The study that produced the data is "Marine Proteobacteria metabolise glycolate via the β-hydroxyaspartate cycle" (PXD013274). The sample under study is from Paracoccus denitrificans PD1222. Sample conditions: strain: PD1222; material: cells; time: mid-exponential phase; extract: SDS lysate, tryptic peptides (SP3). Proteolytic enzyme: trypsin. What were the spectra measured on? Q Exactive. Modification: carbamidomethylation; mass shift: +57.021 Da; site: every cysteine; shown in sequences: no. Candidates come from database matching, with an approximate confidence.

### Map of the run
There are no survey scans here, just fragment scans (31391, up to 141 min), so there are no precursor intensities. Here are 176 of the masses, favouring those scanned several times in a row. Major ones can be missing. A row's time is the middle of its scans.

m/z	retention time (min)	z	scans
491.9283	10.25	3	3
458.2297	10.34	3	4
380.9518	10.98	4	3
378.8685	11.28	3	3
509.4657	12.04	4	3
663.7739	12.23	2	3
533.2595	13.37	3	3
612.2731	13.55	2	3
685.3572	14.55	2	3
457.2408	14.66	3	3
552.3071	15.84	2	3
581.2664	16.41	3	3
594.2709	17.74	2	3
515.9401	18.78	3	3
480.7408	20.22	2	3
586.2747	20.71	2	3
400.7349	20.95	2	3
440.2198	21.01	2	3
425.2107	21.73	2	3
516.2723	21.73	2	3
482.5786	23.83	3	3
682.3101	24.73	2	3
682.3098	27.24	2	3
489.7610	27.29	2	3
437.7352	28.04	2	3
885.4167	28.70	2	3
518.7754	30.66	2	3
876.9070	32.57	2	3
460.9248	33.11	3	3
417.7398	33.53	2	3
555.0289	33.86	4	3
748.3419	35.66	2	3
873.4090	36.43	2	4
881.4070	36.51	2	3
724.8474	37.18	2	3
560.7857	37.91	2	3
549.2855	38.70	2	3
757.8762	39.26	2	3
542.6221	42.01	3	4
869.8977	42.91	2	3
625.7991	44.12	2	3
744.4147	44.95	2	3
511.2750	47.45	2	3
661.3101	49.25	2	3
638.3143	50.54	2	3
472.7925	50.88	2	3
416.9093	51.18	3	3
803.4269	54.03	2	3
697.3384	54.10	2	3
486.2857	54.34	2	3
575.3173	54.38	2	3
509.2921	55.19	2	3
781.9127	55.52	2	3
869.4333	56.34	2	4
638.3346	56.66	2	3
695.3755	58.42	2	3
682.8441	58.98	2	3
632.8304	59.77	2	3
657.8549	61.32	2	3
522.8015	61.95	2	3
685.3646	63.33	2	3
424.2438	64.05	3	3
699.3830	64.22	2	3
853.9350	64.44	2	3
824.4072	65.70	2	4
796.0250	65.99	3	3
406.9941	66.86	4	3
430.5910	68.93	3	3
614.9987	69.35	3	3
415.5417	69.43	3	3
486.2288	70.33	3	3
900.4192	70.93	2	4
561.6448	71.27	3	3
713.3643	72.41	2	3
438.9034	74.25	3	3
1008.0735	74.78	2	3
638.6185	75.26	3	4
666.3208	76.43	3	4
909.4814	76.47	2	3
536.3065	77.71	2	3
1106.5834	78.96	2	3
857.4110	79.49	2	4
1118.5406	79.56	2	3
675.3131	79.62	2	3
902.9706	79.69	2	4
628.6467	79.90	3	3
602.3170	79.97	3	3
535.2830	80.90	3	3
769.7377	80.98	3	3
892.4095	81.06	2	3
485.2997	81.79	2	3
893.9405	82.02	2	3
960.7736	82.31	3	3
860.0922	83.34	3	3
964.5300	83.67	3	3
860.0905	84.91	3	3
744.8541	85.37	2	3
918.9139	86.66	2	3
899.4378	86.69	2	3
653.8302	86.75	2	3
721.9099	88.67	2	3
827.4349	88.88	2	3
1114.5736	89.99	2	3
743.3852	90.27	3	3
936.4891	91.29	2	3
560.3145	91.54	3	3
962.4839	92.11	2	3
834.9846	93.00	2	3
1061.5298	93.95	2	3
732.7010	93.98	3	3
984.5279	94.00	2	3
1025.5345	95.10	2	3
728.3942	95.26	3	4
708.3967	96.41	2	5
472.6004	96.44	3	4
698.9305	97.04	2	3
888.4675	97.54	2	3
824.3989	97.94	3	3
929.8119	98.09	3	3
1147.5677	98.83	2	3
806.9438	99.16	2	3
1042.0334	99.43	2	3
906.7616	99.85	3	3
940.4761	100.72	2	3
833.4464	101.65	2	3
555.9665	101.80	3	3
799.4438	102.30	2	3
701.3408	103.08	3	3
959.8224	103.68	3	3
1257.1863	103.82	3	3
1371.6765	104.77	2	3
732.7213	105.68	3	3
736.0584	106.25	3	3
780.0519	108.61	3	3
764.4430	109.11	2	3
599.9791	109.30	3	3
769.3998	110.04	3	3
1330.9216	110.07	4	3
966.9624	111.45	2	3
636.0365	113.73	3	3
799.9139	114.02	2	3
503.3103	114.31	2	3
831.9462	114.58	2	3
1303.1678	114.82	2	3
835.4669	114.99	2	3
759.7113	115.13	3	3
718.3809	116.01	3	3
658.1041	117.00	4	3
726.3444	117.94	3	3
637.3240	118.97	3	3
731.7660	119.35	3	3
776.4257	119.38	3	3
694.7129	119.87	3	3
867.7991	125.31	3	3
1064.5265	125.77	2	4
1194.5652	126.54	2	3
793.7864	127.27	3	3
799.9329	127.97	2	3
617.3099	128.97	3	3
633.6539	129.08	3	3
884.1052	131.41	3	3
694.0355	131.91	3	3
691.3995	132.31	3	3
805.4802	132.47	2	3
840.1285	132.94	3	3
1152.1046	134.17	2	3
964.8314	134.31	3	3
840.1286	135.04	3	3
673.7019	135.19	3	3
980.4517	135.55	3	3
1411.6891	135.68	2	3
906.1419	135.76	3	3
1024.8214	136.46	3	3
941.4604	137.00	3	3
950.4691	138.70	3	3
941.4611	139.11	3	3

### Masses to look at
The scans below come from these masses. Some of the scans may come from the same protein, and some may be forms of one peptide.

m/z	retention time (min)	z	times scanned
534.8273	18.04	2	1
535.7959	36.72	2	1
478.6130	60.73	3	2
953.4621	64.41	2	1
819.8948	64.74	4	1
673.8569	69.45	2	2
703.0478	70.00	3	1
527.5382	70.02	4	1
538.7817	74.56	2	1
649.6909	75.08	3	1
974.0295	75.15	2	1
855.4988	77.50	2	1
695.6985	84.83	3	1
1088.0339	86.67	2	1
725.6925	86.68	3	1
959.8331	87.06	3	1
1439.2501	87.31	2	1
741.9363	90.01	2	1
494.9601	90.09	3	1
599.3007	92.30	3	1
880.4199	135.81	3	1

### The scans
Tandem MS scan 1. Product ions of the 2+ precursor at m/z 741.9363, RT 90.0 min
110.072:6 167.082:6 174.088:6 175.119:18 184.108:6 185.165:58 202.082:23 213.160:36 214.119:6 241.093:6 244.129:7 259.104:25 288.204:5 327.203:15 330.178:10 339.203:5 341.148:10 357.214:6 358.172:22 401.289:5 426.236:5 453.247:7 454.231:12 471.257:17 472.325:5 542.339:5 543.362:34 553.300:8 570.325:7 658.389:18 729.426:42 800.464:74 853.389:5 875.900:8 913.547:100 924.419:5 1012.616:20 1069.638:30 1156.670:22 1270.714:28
Likeliest peptide: LVNSGVLAADAALLR
P(correct): 99%
From: Bifunctional protein GlmU (glmU, A1AZN6)
Peak identities: internal-NS-CO (174.088) | y1 (175.119) | a2 (185.165) | internal-NS (202.082) | b2 (213.160) | internal-VN (214.119) | internal-NSG-H2O (241.093) | internal-SGV (244.129) | internal-NSG (259.104) | y2 (288.204) | b3 (327.203) | internal-SGVL (357.214) | internal-VNSG (358.172) | y3 (401.289) | b5-H2O (453.247) | b5-NH3 (454.231) | b5 (471.257) | y4 (472.325) | y5 (543.362) | b6-NH3 (553.300) | b6 (570.325) | y6 (658.389) | y7 (729.426) | y8 (800.464) | y9 (913.547) | y10 (1012.616) | y11 (1069.638) | y12 (1156.670) | y13 (1270.714)

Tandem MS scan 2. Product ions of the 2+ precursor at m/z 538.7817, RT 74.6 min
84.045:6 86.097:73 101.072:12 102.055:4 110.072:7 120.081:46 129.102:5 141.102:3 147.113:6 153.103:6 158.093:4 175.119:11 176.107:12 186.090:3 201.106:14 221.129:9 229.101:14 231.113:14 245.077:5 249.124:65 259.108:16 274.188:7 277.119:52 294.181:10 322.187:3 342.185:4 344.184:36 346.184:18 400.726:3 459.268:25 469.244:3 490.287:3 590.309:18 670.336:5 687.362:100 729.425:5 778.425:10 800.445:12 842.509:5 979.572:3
Likeliest peptide: EFLPMIGNR
P(correct): 99%
From: Bifunctional protein GlmU (glmU, A1AZN6)
Peak identities: imm. E-H2O (84.045) | imm. L/I (86.097) | a1 (102.055) | imm. F (120.081) | y1-NH3 (158.093) | y1 (175.119) | internal-PM-CO (201.106) | internal-PM (229.101) | a2 (249.124) | b2-H2O (259.108) | b2 (277.119) | internal-LPM (342.185) | y6^2 (344.184) | y3 (346.184) | y7^2 (400.726) | y4 (459.268) | b4-H2O (469.244) | y5 (590.309) | y6-NH3 (670.336) | y6 (687.362) | y7 (800.445)

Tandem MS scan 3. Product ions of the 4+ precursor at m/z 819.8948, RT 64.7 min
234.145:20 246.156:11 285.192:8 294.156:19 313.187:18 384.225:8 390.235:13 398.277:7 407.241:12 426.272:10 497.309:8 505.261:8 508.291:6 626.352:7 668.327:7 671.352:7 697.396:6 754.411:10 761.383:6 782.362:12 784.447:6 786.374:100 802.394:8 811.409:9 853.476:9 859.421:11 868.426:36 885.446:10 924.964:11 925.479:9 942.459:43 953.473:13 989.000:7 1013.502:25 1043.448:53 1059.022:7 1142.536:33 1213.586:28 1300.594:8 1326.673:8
Likeliest peptide: VGHLTYLGDAHVGEATNIGAGTVTCNYDGVSK
P(correct): 99%
From: Bifunctional protein GlmU (glmU, A1AZN6)
Peak identities: y2 (234.145) | b3 (294.156) | y4 (390.235) | b4 (407.241) | y5 (505.261) | b5 (508.291) | y6 (668.327) | b6 (671.352) | y7 (782.362) | b7 (784.447) | b16-H2O^2 (802.394) | b16^2 (811.409) | b17-H2O^2 (859.421) | b17^2 (868.426) | b18^2 (924.964) | b19^2 (953.473) | b20^2 (989.000) | y9 (1043.448) | b22-H2O^2 (1059.022) | y10 (1142.536) | y12 (1300.594)
Probably mixed in: GAALLAEAGVPGAAEDAR (2+, m/z 819.93): y2 (246.156) | b4 (313.187) | b5 (426.272) | b6 (497.309) | b7 (626.352) | b9 (754.411) | y8 (786.374) | b10 (853.476) | y9 (885.446) | y10 (942.459) | y11 (1013.502) | y13 (1213.586) | y14 (1326.673)

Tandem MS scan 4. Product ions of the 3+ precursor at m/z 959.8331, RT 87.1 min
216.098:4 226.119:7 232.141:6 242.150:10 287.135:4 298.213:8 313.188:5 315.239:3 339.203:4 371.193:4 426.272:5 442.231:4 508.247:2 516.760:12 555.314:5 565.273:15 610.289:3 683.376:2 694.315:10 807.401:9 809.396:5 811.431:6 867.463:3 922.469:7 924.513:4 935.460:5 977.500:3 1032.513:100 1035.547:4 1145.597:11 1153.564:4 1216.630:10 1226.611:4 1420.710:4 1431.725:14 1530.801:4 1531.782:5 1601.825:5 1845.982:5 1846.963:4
Likeliest peptide: IALQEQQLGTGHAVSQALPQLEGFEGR
P(correct): 99%
From: Bifunctional protein GlmU (glmU, A1AZN6)
Peak identities: internal-SQ (216.098) | internal-PQ (226.119) | y2 (232.141) | internal-LQ (242.150) | internal-SQA (287.135) | b3 (298.213) | internal-ALQ (313.188) | internal-LPQ (339.203) | internal-LQE (371.193) | b4 (426.272) | internal-ALQE (442.231) | y4 (508.247) | y9^2 (516.760) | b5 (555.314) | y5 (565.273) | b6 (683.376) | y6 (694.315) | y7 (807.401) | b7 (811.431) | b8 (924.513) | y8 (935.460) | y19^2 (977.500) | y9 (1032.513) | y10 (1145.597) | y11 (1216.630) | y23^2 (1226.611) | y13 (1431.725) | y14 (1530.801) | y15 (1601.825) | b18 (1845.982)

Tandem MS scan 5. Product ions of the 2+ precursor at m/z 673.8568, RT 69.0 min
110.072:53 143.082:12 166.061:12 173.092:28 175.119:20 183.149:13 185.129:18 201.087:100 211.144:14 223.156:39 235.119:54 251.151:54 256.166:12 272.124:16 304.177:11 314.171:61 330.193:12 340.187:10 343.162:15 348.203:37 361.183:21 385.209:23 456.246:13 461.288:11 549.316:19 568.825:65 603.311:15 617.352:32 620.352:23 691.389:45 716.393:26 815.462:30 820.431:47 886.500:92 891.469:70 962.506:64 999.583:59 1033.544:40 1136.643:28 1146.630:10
Likeliest peptide: AELAAAEAAFQVR
P(correct): 99%
From: Bifunctional protein GlmU (glmU, A1AZN6)
Peak identities: internal-AA (143.082) | a2 (173.092) | y1 (175.119) | internal-LA (185.129) | b2 (201.087) | internal-LAA (256.166) | internal-AAE (272.124) | b3 (314.171) | internal-AAAE (343.162) | b4 (385.209) | b5 (456.246) | y4 (549.316) | y5 (620.352) | y6 (691.389) | y7 (820.431) | y8 (891.469) | y9 (962.506) | y10 (1033.544) | y11 (1146.630)
Probably mixed in: IPHLAVIIEERG (2+, m/z 673.89): b2 (211.144) | b3 (348.203) | y3 (361.183) | b4 (461.288) | y5 (603.311) | y6 (716.393) | y7 (815.462) | y8 (886.500) | y9 (999.583) | y10 (1136.643)

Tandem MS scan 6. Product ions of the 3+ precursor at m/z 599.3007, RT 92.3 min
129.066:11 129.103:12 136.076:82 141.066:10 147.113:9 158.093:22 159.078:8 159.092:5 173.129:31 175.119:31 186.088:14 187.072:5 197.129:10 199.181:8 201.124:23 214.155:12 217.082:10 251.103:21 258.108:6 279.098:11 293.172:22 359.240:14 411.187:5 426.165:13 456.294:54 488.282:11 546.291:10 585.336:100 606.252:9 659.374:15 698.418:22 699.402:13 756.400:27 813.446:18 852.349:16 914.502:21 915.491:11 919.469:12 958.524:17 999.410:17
Likeliest peptide: NAAGEYYLTDIPELAR
P(correct): 99%
From: Bifunctional protein GlmU (glmU, A1AZN6)
Peak identities: internal-AG (129.066) | imm. Y (136.076) | a2 (158.093) | internal-GE-CO (159.078) | y1 (175.119) | b2 (186.088) | internal-GE (187.072) | internal-TD (217.082) | internal-AGE (258.108) | y5^2 (293.172) | y3 (359.240) | b5-NH3 (426.165) | y4 (488.282) | y5 (585.336) | b6 (606.252) | y6 (698.418) | y7 (813.446) | y8 (914.502)

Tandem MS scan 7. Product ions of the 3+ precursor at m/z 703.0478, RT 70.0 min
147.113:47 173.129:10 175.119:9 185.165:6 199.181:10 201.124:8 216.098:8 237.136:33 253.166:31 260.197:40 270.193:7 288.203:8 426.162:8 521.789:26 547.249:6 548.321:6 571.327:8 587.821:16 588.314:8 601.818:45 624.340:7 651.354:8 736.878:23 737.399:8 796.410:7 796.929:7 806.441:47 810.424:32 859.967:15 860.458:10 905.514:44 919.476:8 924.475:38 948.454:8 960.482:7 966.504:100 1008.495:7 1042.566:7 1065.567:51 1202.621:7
Likeliest peptide: LRPGAELGGDVHVGNFVEIK
P(correct): 99%
From: Bifunctional protein GlmU (glmU, A1AZN6)
Peak identities: y1 (147.113) | b3-H2O^2 (175.119) | internal-VH (237.136) | b2-NH3 (253.166) | y2 (260.197) | b2 (270.193) | y9^2 (521.789) | y10^2 (571.327) | b12^2 (601.818) | b6 (624.340) | b13^2 (651.354) | b15^2 (736.878) | y7 (806.441) | b16^2 (810.424) | y8 (905.514) | y18^2 (919.476) | b18^2 (924.475) | b10 (966.504) | y9 (1042.566) | b11 (1065.567) | b12 (1202.621)

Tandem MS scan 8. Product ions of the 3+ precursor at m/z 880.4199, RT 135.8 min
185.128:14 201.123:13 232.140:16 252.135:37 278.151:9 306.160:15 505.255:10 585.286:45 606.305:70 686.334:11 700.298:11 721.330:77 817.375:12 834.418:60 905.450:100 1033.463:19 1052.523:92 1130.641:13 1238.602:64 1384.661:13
Likeliest peptide: ALEDGVTMTDPATVWFALDTCIGR
P(correct): 99%
From: Bifunctional protein GlmU (glmU, A1AZN6)
Peak identities: b2 (185.128) | internal-VT (201.123) | y2 (232.140) | y4 (505.255) | b6 (585.286) | y5 (606.305) | b7 (686.334) | y6 (721.330) | b8 (817.375) | y7 (834.418) | y8 (905.450) | b10 (1033.463) | y9 (1052.523) | y10 (1238.602)

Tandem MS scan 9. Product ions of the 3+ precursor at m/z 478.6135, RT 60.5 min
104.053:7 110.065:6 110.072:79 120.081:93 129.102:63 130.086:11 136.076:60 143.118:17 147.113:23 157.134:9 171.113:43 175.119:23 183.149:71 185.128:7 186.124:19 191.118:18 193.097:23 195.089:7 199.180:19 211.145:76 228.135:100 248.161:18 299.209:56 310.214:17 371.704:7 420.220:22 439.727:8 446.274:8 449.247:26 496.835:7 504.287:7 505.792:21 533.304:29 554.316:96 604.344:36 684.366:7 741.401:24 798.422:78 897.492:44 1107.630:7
Likeliest peptide: LGGVPLVGHALSTGR
P(correct): 99%
From: Bifunctional protein GlmU (glmU, A1AZN6)
Peak identities: imm. H (110.072) | a2 (143.118) | internal-AL-CO (157.134) | b2 (171.113) | y1 (175.119) | internal-PL-CO (183.149) | internal-AL (185.128) | internal-GH (195.089) | internal-PL (211.145) | b3 (228.135) | internal-VPL (310.214) | y4 (420.220) | y9^2 (449.247) | y10^2 (505.792) | y5 (533.304) | y11^2 (554.316) | y6 (604.344) | y7 (741.401) | y8 (798.422) | y9 (897.492) | y11 (1107.630)

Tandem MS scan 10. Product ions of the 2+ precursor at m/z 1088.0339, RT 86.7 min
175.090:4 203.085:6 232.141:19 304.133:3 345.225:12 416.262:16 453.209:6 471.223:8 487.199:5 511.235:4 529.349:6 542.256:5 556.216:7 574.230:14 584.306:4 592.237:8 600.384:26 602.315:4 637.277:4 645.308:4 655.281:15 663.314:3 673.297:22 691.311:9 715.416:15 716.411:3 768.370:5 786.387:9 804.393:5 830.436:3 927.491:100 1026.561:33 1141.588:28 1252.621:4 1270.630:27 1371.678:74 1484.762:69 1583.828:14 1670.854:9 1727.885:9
Likeliest peptide: AMTGSGSVITEDVPDDALALGR
P(correct): 99%
From: Bifunctional protein GlmU (glmU, A1AZN6)
Peak identities: a2 (175.090) | b2 (203.085) | y2 (232.141) | b3 (304.133) | y3 (345.225) | y4 (416.262) | b6-H2O (487.199) | y5 (529.349) | b7-H2O (574.230) | b7 (592.237) | y6 (600.384) | a8 (663.314) | b8-H2O (673.297) | b8 (691.311) | y7 (715.416) | b9-H2O (786.387) | b9 (804.393) | y8 (830.436) | y9 (927.491) | y10 (1026.561) | y11 (1141.588) | y12-H2O (1252.621) | y12 (1270.630) | y13 (1371.678) | y14 (1484.762) | y15 (1583.828) | y16 (1670.854) | y17 (1727.885)

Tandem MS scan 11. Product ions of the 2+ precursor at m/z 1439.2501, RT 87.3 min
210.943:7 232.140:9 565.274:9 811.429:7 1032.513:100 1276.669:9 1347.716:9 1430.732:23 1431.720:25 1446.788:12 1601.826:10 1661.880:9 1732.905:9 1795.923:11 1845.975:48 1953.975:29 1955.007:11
Same neutral mass as scan 4, at another charge and at about the same time. Shared peaks include scan 4's b7, b18, y2, y5, y9, y13 and y15.
Likeliest peptide: IALQEQQLGTGHAVSQALPQLEGFEGR
P(correct): 90%
From: Bifunctional protein GlmU (glmU, A1AZN6)
Peak identities: y2 (232.140) | y5 (565.274) | b7 (811.429) | y9 (1032.513) | b12 (1276.669) | b13 (1347.716) | precursor-NH3^2 (1430.732) | y13 (1431.720) | b14 (1446.788) | y15 (1601.826) | b16 (1661.880) | b17 (1732.905) | y17 (1795.923) | b18 (1845.975) | y19 (1953.975)

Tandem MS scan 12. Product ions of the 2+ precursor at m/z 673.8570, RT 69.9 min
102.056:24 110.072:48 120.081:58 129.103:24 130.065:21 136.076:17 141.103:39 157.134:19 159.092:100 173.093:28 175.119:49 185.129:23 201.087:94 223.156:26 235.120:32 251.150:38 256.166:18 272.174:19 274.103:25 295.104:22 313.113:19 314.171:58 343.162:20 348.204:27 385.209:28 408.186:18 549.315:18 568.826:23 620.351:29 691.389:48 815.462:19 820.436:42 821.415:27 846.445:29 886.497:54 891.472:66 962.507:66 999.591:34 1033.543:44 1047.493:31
Same precursor as scan 5. Recurring here: scan 5's y1, y4, y5, y6, y7, y8, y9 and y10.
Likeliest peptide: AELAAAEAAFQVR
P(correct): 99%
From: Bifunctional protein GlmU (glmU, A1AZN6)
Peak identities: imm. E (102.056) | imm. F (120.081) | internal-LA-CO (157.134) | a2 (173.093) | y1 (175.119) | internal-LA (185.129) | b2 (201.087) | internal-LAA (256.166) | b3 (314.171) | internal-AAAE (343.162) | b4 (385.209) | y4 (549.315) | y5 (620.351) | y6 (691.389) | y7 (820.436) | y8 (891.472) | y9 (962.507) | y10 (1033.543)

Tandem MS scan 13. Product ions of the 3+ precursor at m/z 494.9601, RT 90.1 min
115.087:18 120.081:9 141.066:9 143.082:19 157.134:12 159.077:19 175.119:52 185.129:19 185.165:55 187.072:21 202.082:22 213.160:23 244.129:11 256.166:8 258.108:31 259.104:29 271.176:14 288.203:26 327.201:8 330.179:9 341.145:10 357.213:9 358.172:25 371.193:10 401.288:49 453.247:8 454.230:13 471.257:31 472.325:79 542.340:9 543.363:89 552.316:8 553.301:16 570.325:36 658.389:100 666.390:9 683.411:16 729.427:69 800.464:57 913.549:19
Same neutral mass as scan 1, in a different charge state and at about the same time. Recurring here: scan 1's y2, y3, y4, y5, y6, y7, y8 and y9.
Likeliest peptide: LVNSGVLAADAALLR
P(correct): 99%
From: Bifunctional protein GlmU (glmU, A1AZN6)
Peak identities: internal-AA-CO (115.087) | internal-AA (143.082) | internal-LA-CO (157.134) | internal-AD-CO (159.077) | y1 (175.119) | internal-LA (185.129) | a2 (185.165) | internal-AD (187.072) | internal-NS (202.082) | b2 (213.160) | internal-SGV (244.129) | internal-LAA (256.166) | internal-AAD (258.108) | internal-NSG (259.104) | y2-NH3 (271.176) | y2 (288.203) | b3 (327.201) | internal-SGVL (357.213) | internal-VNSG (358.172) | internal-LAAD (371.193) | y3 (401.288) | b5-H2O (453.247) | b5-NH3 (454.230) | b5 (471.257) | y4 (472.325) | y5 (543.363) | b6-H2O (552.316) | b6-NH3 (553.301) | b6 (570.325) | y6 (658.389) | b7-NH3 (666.390) | b7 (683.411) | y7 (729.427) | y8 (800.464) | y9 (913.549)

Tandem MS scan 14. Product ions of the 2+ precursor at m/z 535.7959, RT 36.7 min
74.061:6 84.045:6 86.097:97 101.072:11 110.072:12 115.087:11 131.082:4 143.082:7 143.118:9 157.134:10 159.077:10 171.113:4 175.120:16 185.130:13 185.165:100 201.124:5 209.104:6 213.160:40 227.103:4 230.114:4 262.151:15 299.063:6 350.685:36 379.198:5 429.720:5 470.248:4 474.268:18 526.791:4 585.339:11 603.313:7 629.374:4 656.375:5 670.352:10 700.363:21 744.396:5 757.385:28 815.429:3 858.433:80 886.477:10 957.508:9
Likeliest peptide: LVTGPEGLER
P(correct): 99%
From: Bifunctional protein GlmU (glmU, A1AZN6)
Peak identities: imm. T (74.061) | imm. E-H2O (84.045) | imm. L/I (86.097) | internal-TG-CO (131.082) | internal-GL-CO (143.118) | internal-TG (159.077) | internal-GL (171.113) | y1 (175.120) | a2 (185.165) | internal-VT (201.124) | b2 (213.160) | internal-PE (227.103) | y6^2 (350.685) | y7^2 (379.198) | y8^2 (429.720) | y9-H2O^2 (470.248) | y4 (474.268) | precursor-H2O^2 (526.791) | y5 (603.313) | y6 (700.363) | y7 (757.385) | y8 (858.433) | y9 (957.508)

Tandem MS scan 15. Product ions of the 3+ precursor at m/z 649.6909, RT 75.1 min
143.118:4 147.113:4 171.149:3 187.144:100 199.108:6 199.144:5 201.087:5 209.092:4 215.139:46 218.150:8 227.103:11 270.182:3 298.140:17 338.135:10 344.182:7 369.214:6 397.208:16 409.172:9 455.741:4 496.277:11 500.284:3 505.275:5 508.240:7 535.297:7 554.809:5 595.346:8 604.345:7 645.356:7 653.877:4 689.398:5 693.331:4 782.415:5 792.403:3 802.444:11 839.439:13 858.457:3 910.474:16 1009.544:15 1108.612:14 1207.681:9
Likeliest peptide: TLEPEAVVVVAGHGAEAVAK
P(correct): 99%
From: Bifunctional protein GlmU (glmU, A1AZN6)
Peak identities: y1 (147.113) | internal-VV-CO (171.149) | a2 (187.144) | internal-EP-CO (199.108) | internal-VV (199.144) | internal-EA (201.087) | internal-EP-H2O (209.092) | b2 (215.139) | y2 (218.150) | internal-EP (227.103) | internal-AVV (270.182) | internal-PEA (298.140) | b3 (344.182) | internal-PEAV (397.208) | y10^2 (455.741) | internal-PEAVV (496.277) | y11^2 (505.275) | y17^3 (535.297) | y12^2 (554.809) | internal-PEAVVV (595.346) | y13^2 (604.345) | y7 (645.356) | y14^2 (653.877) | y15^2 (689.398) | y8 (782.415) | y17^2 (802.444) | y18-NH3^2 (858.457) | y10 (910.474) | y11 (1009.544) | y13 (1207.681)

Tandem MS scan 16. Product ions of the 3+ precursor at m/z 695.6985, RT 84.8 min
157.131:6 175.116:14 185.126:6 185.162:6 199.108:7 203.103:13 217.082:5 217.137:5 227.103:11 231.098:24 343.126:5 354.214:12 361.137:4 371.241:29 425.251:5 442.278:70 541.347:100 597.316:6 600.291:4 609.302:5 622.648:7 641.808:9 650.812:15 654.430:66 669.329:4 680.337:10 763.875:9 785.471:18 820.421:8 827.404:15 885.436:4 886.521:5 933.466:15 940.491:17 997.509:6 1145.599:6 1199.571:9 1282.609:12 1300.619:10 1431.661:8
Likeliest peptide: TEIGAHAFIGSDTMLVAPVR
P(correct): 99%
From: Bifunctional protein GlmU (glmU, A1AZN6)
Peak identities: y1 (175.116) | a2 (203.103) | internal-DT (217.082) | b2 (231.098) | y3-NH3 (354.214) | internal-GSDT (361.137) | y3 (371.241) | y4-NH3 (425.251) | y4 (442.278) | y5 (541.347) | b12^2 (600.291) | b6 (609.302) | b13-H2O^2 (641.808) | b13^2 (650.812) | y6 (654.430) | b7 (680.337) | b15-H2O^2 (763.875) | y7 (785.471) | b8 (827.404) | y8 (886.521) | b9 (940.491) | b10 (997.509) | y11 (1145.599) | b12 (1199.571) | b13-H2O (1282.609) | b13 (1300.619) | b14 (1431.661)

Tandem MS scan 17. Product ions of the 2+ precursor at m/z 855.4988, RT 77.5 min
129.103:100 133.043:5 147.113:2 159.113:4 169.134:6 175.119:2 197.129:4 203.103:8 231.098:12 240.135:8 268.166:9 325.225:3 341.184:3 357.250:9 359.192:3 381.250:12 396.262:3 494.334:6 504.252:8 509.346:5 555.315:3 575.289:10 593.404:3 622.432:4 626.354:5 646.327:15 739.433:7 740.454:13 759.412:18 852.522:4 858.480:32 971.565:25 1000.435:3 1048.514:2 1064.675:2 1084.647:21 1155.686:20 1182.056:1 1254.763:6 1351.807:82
Likeliest peptide: TEKPVALIVLAAGQGSR
P(correct): 99%
From: Bifunctional protein GlmU (glmU, A1AZN6)
Peak identities: internal-PV-CO (169.134) | y1 (175.119) | internal-PV (197.129) | a2 (203.103) | b2 (231.098) | internal-PVA (268.166) | internal-KPV (325.225) | b3-H2O (341.184) | b3 (359.192) | internal-PVAL (381.250) | internal-KPVA (396.262) | internal-PVALI (494.334) | y5 (504.252) | b5 (555.315) | y6 (575.289) | internal-PVALIV (593.404) | b6 (626.354) | y7 (646.327) | b7 (739.433) | y15^2 (740.454) | y8 (759.412) | b8 (852.522) | y9 (858.480) | y10 (971.565) | b10 (1064.675) | y11 (1084.647) | y12 (1155.686) | y13 (1254.763) | y14 (1351.807)

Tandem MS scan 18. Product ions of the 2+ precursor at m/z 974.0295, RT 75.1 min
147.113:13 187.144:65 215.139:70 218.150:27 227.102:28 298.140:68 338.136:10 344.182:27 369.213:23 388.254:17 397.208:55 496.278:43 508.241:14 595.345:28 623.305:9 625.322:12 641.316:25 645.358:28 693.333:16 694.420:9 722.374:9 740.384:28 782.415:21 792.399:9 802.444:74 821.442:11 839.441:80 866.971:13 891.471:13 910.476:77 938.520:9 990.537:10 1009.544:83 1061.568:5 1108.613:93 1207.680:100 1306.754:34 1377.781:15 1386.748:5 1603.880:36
Same neutral mass as scan 15, at another charge and at about the same time. Shared peaks include scan 15's y1, y2, y7, y8, y10, y11, y13 and y17^2.
Likeliest peptide: TLEPEAVVVVAGHGAEAVAK
P(correct): 99%
From: Bifunctional protein GlmU (glmU, A1AZN6)
Peak identities: y1 (147.113) | a2 (187.144) | b2 (215.139) | y2 (218.150) | internal-EP (227.102) | internal-PEA (298.140) | b3 (344.182) | y4 (388.254) | internal-PEAV (397.208) | internal-PEAVV (496.278) | internal-PEAVVV (595.345) | b6-H2O (623.305) | b6 (641.316) | y7 (645.358) | b7-H2O (722.374) | b7 (740.384) | y8 (782.415) | y17^2 (802.444) | b8-H2O (821.442) | y18^2 (866.971) | y10 (910.476) | b9 (938.520) | y11 (1009.544) | y13 (1207.680) | y14 (1306.754) | y15 (1377.781) | y17 (1603.880)

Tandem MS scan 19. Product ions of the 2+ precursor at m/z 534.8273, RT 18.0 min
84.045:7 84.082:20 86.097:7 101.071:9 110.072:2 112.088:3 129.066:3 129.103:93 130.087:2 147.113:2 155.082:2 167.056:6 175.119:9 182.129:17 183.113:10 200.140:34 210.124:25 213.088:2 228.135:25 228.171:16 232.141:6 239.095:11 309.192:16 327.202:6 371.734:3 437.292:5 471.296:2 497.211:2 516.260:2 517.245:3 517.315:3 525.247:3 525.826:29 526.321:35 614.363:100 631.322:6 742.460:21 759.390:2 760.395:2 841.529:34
Likeliest peptide: QVVKPGLATR
P(correct): 90%
From: Bifunctional protein GlmU (glmU, A1AZN6)
Peak identities: imm. Q-NH3 (84.045) | imm. K-NH3 (84.082) | imm. L/I (86.097) | a1 (101.071) | imm. R-NH3 (112.088) | internal-PG (155.082) | y1 (175.119) | a2 (200.140) | b2-H2O (210.124) | b2 (228.135) | internal-VK (228.171) | b3-H2O (309.192) | b3 (327.202) | y7^2 (371.734) | b4-H2O (437.292) | y5 (517.315) | precursor-H2O^2 (525.826) | precursor-NH3^2 (526.321) | y6 (614.363) | y7 (742.460) | y8 (841.529)

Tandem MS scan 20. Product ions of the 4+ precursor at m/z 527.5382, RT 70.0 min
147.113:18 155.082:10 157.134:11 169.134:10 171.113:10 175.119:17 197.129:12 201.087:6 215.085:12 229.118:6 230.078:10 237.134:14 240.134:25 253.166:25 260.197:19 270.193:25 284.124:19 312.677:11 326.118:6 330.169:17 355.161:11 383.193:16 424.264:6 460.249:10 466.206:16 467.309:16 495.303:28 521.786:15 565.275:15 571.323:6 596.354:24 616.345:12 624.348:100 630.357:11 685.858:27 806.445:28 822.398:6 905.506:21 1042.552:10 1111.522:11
The same neutral mass as scan 7, at another charge and at about the same time. Recurring here: scan 7's b2, b6, y1, y2, y7, y8, y9^2 and y10^2.
Likeliest peptide: LRPGAELGGDVHVGNFVEIK
P(correct): 99%
From: Bifunctional protein GlmU (glmU, A1AZN6)
Peak identities: y1 (147.113) | internal-PG (155.082) | internal-LG (171.113) | b3-H2O^2 (175.119) | internal-AE (201.087) | internal-VE (229.118) | internal-GGD (230.078) | internal-VH (237.134) | b2-NH3 (253.166) | y2 (260.197) | b2 (270.193) | b6^2 (312.677) | internal-PGAE (355.161) | b4 (424.264) | a5 (467.309) | b5 (495.303) | y9^2 (521.786) | y10^2 (571.323) | a6 (596.354) | b6 (624.348) | y13^2 (685.858) | y7 (806.445) | y8 (905.506)

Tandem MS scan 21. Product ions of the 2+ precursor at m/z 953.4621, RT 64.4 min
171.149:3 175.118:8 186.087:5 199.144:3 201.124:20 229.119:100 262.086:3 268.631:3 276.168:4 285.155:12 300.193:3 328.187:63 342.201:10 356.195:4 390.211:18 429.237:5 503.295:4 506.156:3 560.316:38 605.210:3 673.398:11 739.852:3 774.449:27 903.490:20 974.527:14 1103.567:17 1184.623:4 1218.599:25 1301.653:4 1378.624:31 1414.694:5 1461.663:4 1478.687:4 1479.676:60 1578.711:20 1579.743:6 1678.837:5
Likeliest peptide: VEVVTCDEAETLGINTR
P(correct): 99%
From: Bifunctional protein GlmU (glmU, A1AZN6)
Peak identities: internal-VV-CO (171.149) | y1 (175.118) | internal-VV (199.144) | a2 (201.124) | b2 (229.119) | internal-TC (262.086) | y2 (276.168) | internal-GIN (285.155) | a3 (300.193) | b3 (328.187) | y3 (390.211) | internal-EVVT (429.237) | y4 (503.295) | internal-TCDE (506.156) | y5 (560.316) | y6 (673.398) | y7 (774.449) | y8 (903.490) | y9 (974.527) | y10 (1103.567) | y11 (1218.599) | y12 (1378.624) | y13-H2O (1461.663) | y13 (1479.676)

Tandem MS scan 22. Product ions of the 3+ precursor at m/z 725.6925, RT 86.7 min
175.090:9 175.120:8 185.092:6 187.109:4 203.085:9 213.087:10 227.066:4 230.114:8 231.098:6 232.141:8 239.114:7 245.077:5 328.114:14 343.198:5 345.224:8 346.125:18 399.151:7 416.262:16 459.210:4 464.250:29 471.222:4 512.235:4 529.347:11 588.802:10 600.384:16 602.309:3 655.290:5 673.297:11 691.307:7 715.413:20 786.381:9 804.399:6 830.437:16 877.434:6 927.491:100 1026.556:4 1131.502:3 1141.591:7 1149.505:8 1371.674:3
Same neutral mass as scan 10, at another charge and at about the same time. Shared peaks include scan 10's y5, y6, y7, y8, y9, y10, y11 and y13.
Likeliest peptide: AMTGSGSVITEDVPDDALALGR
P(correct): 99%
From: Bifunctional protein GlmU (glmU, A1AZN6)
Peak identities: a2 (175.090) | y1 (175.120) | internal-PD-CO (185.092) | internal-SV (187.109) | b2 (203.085) | internal-PD (213.087) | internal-ED-H2O (227.066) | internal-TE (231.098) | y2 (232.141) | internal-ED (245.077) | internal-PDD (328.114) | y3 (345.224) | internal-TED (346.125) | internal-PDDA (399.151) | y4 (416.262) | internal-ITED (459.210) | y9^2 (464.250) | internal-PDDAL (512.235) | y5 (529.347) | y6 (600.384) | b8-H2O (673.297) | b8 (691.307) | y7 (715.413) | b9-H2O (786.381) | b9 (804.399) | y8 (830.437) | y9 (927.491) | y10 (1026.556) | b12-H2O (1131.502) | y11 (1141.591) | b12 (1149.505) | y13 (1371.674)

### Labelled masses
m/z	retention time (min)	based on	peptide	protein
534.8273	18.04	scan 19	QVVKPGLATR	glmU
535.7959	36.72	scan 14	LVTGPEGLER	glmU
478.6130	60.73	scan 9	LGGVPLVGHALSTGR	glmU
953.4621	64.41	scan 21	VEVVTCDEAETLGINTR	glmU
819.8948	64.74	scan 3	VGHLTYLGDAHVGEATNIGAGTVTCNYDGVSK	glmU
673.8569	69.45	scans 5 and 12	AELAAAEAAFQVR	glmU
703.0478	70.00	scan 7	LRPGAELGGDVHVGNFVEIK	glmU
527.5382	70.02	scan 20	LRPGAELGGDVHVGNFVEIK	glmU
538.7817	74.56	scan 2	EFLPMIGNR	glmU
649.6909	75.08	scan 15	TLEPEAVVVVAGHGAEAVAK	glmU
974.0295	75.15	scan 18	TLEPEAVVVVAGHGAEAVAK	glmU
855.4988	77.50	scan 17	TEKPVALIVLAAGQGSR	glmU
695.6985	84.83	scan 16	TEIGAHAFIGSDTMLVAPVR	glmU
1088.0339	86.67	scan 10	AMTGSGSVITEDVPDDALALGR	glmU
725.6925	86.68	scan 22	AMTGSGSVITEDVPDDALALGR	glmU
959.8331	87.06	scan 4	IALQEQQLGTGHAVSQALPQLEGFEGR	glmU
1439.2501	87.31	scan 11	IALQEQQLGTGHAVSQALPQLEGFEGR	glmU
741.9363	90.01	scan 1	LVNSGVLAADAALLR	glmU
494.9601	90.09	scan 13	LVNSGVLAADAALLR	glmU
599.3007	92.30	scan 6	NAAGEYYLTDIPELAR	glmU
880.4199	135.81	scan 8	ALEDGVTMTDPATVWFALDTCIGR	glmU

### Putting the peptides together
- Scans 1, 2, 3, 4, 5, 6, 7, 8, 9, 10, 11, 12, 13, 14, 15, 16, 17, 18, 19, 20, 21 and 22: 16 peptides of Bifunctional protein GlmU (glmU, A1AZN6). These scans cover residues 2-18, 30-64, 75-101, 143-152, 168-207, 213-242, 247-270, 315-334, 344-375, 378-397, 402-423 and 426-435 of its 446 residues.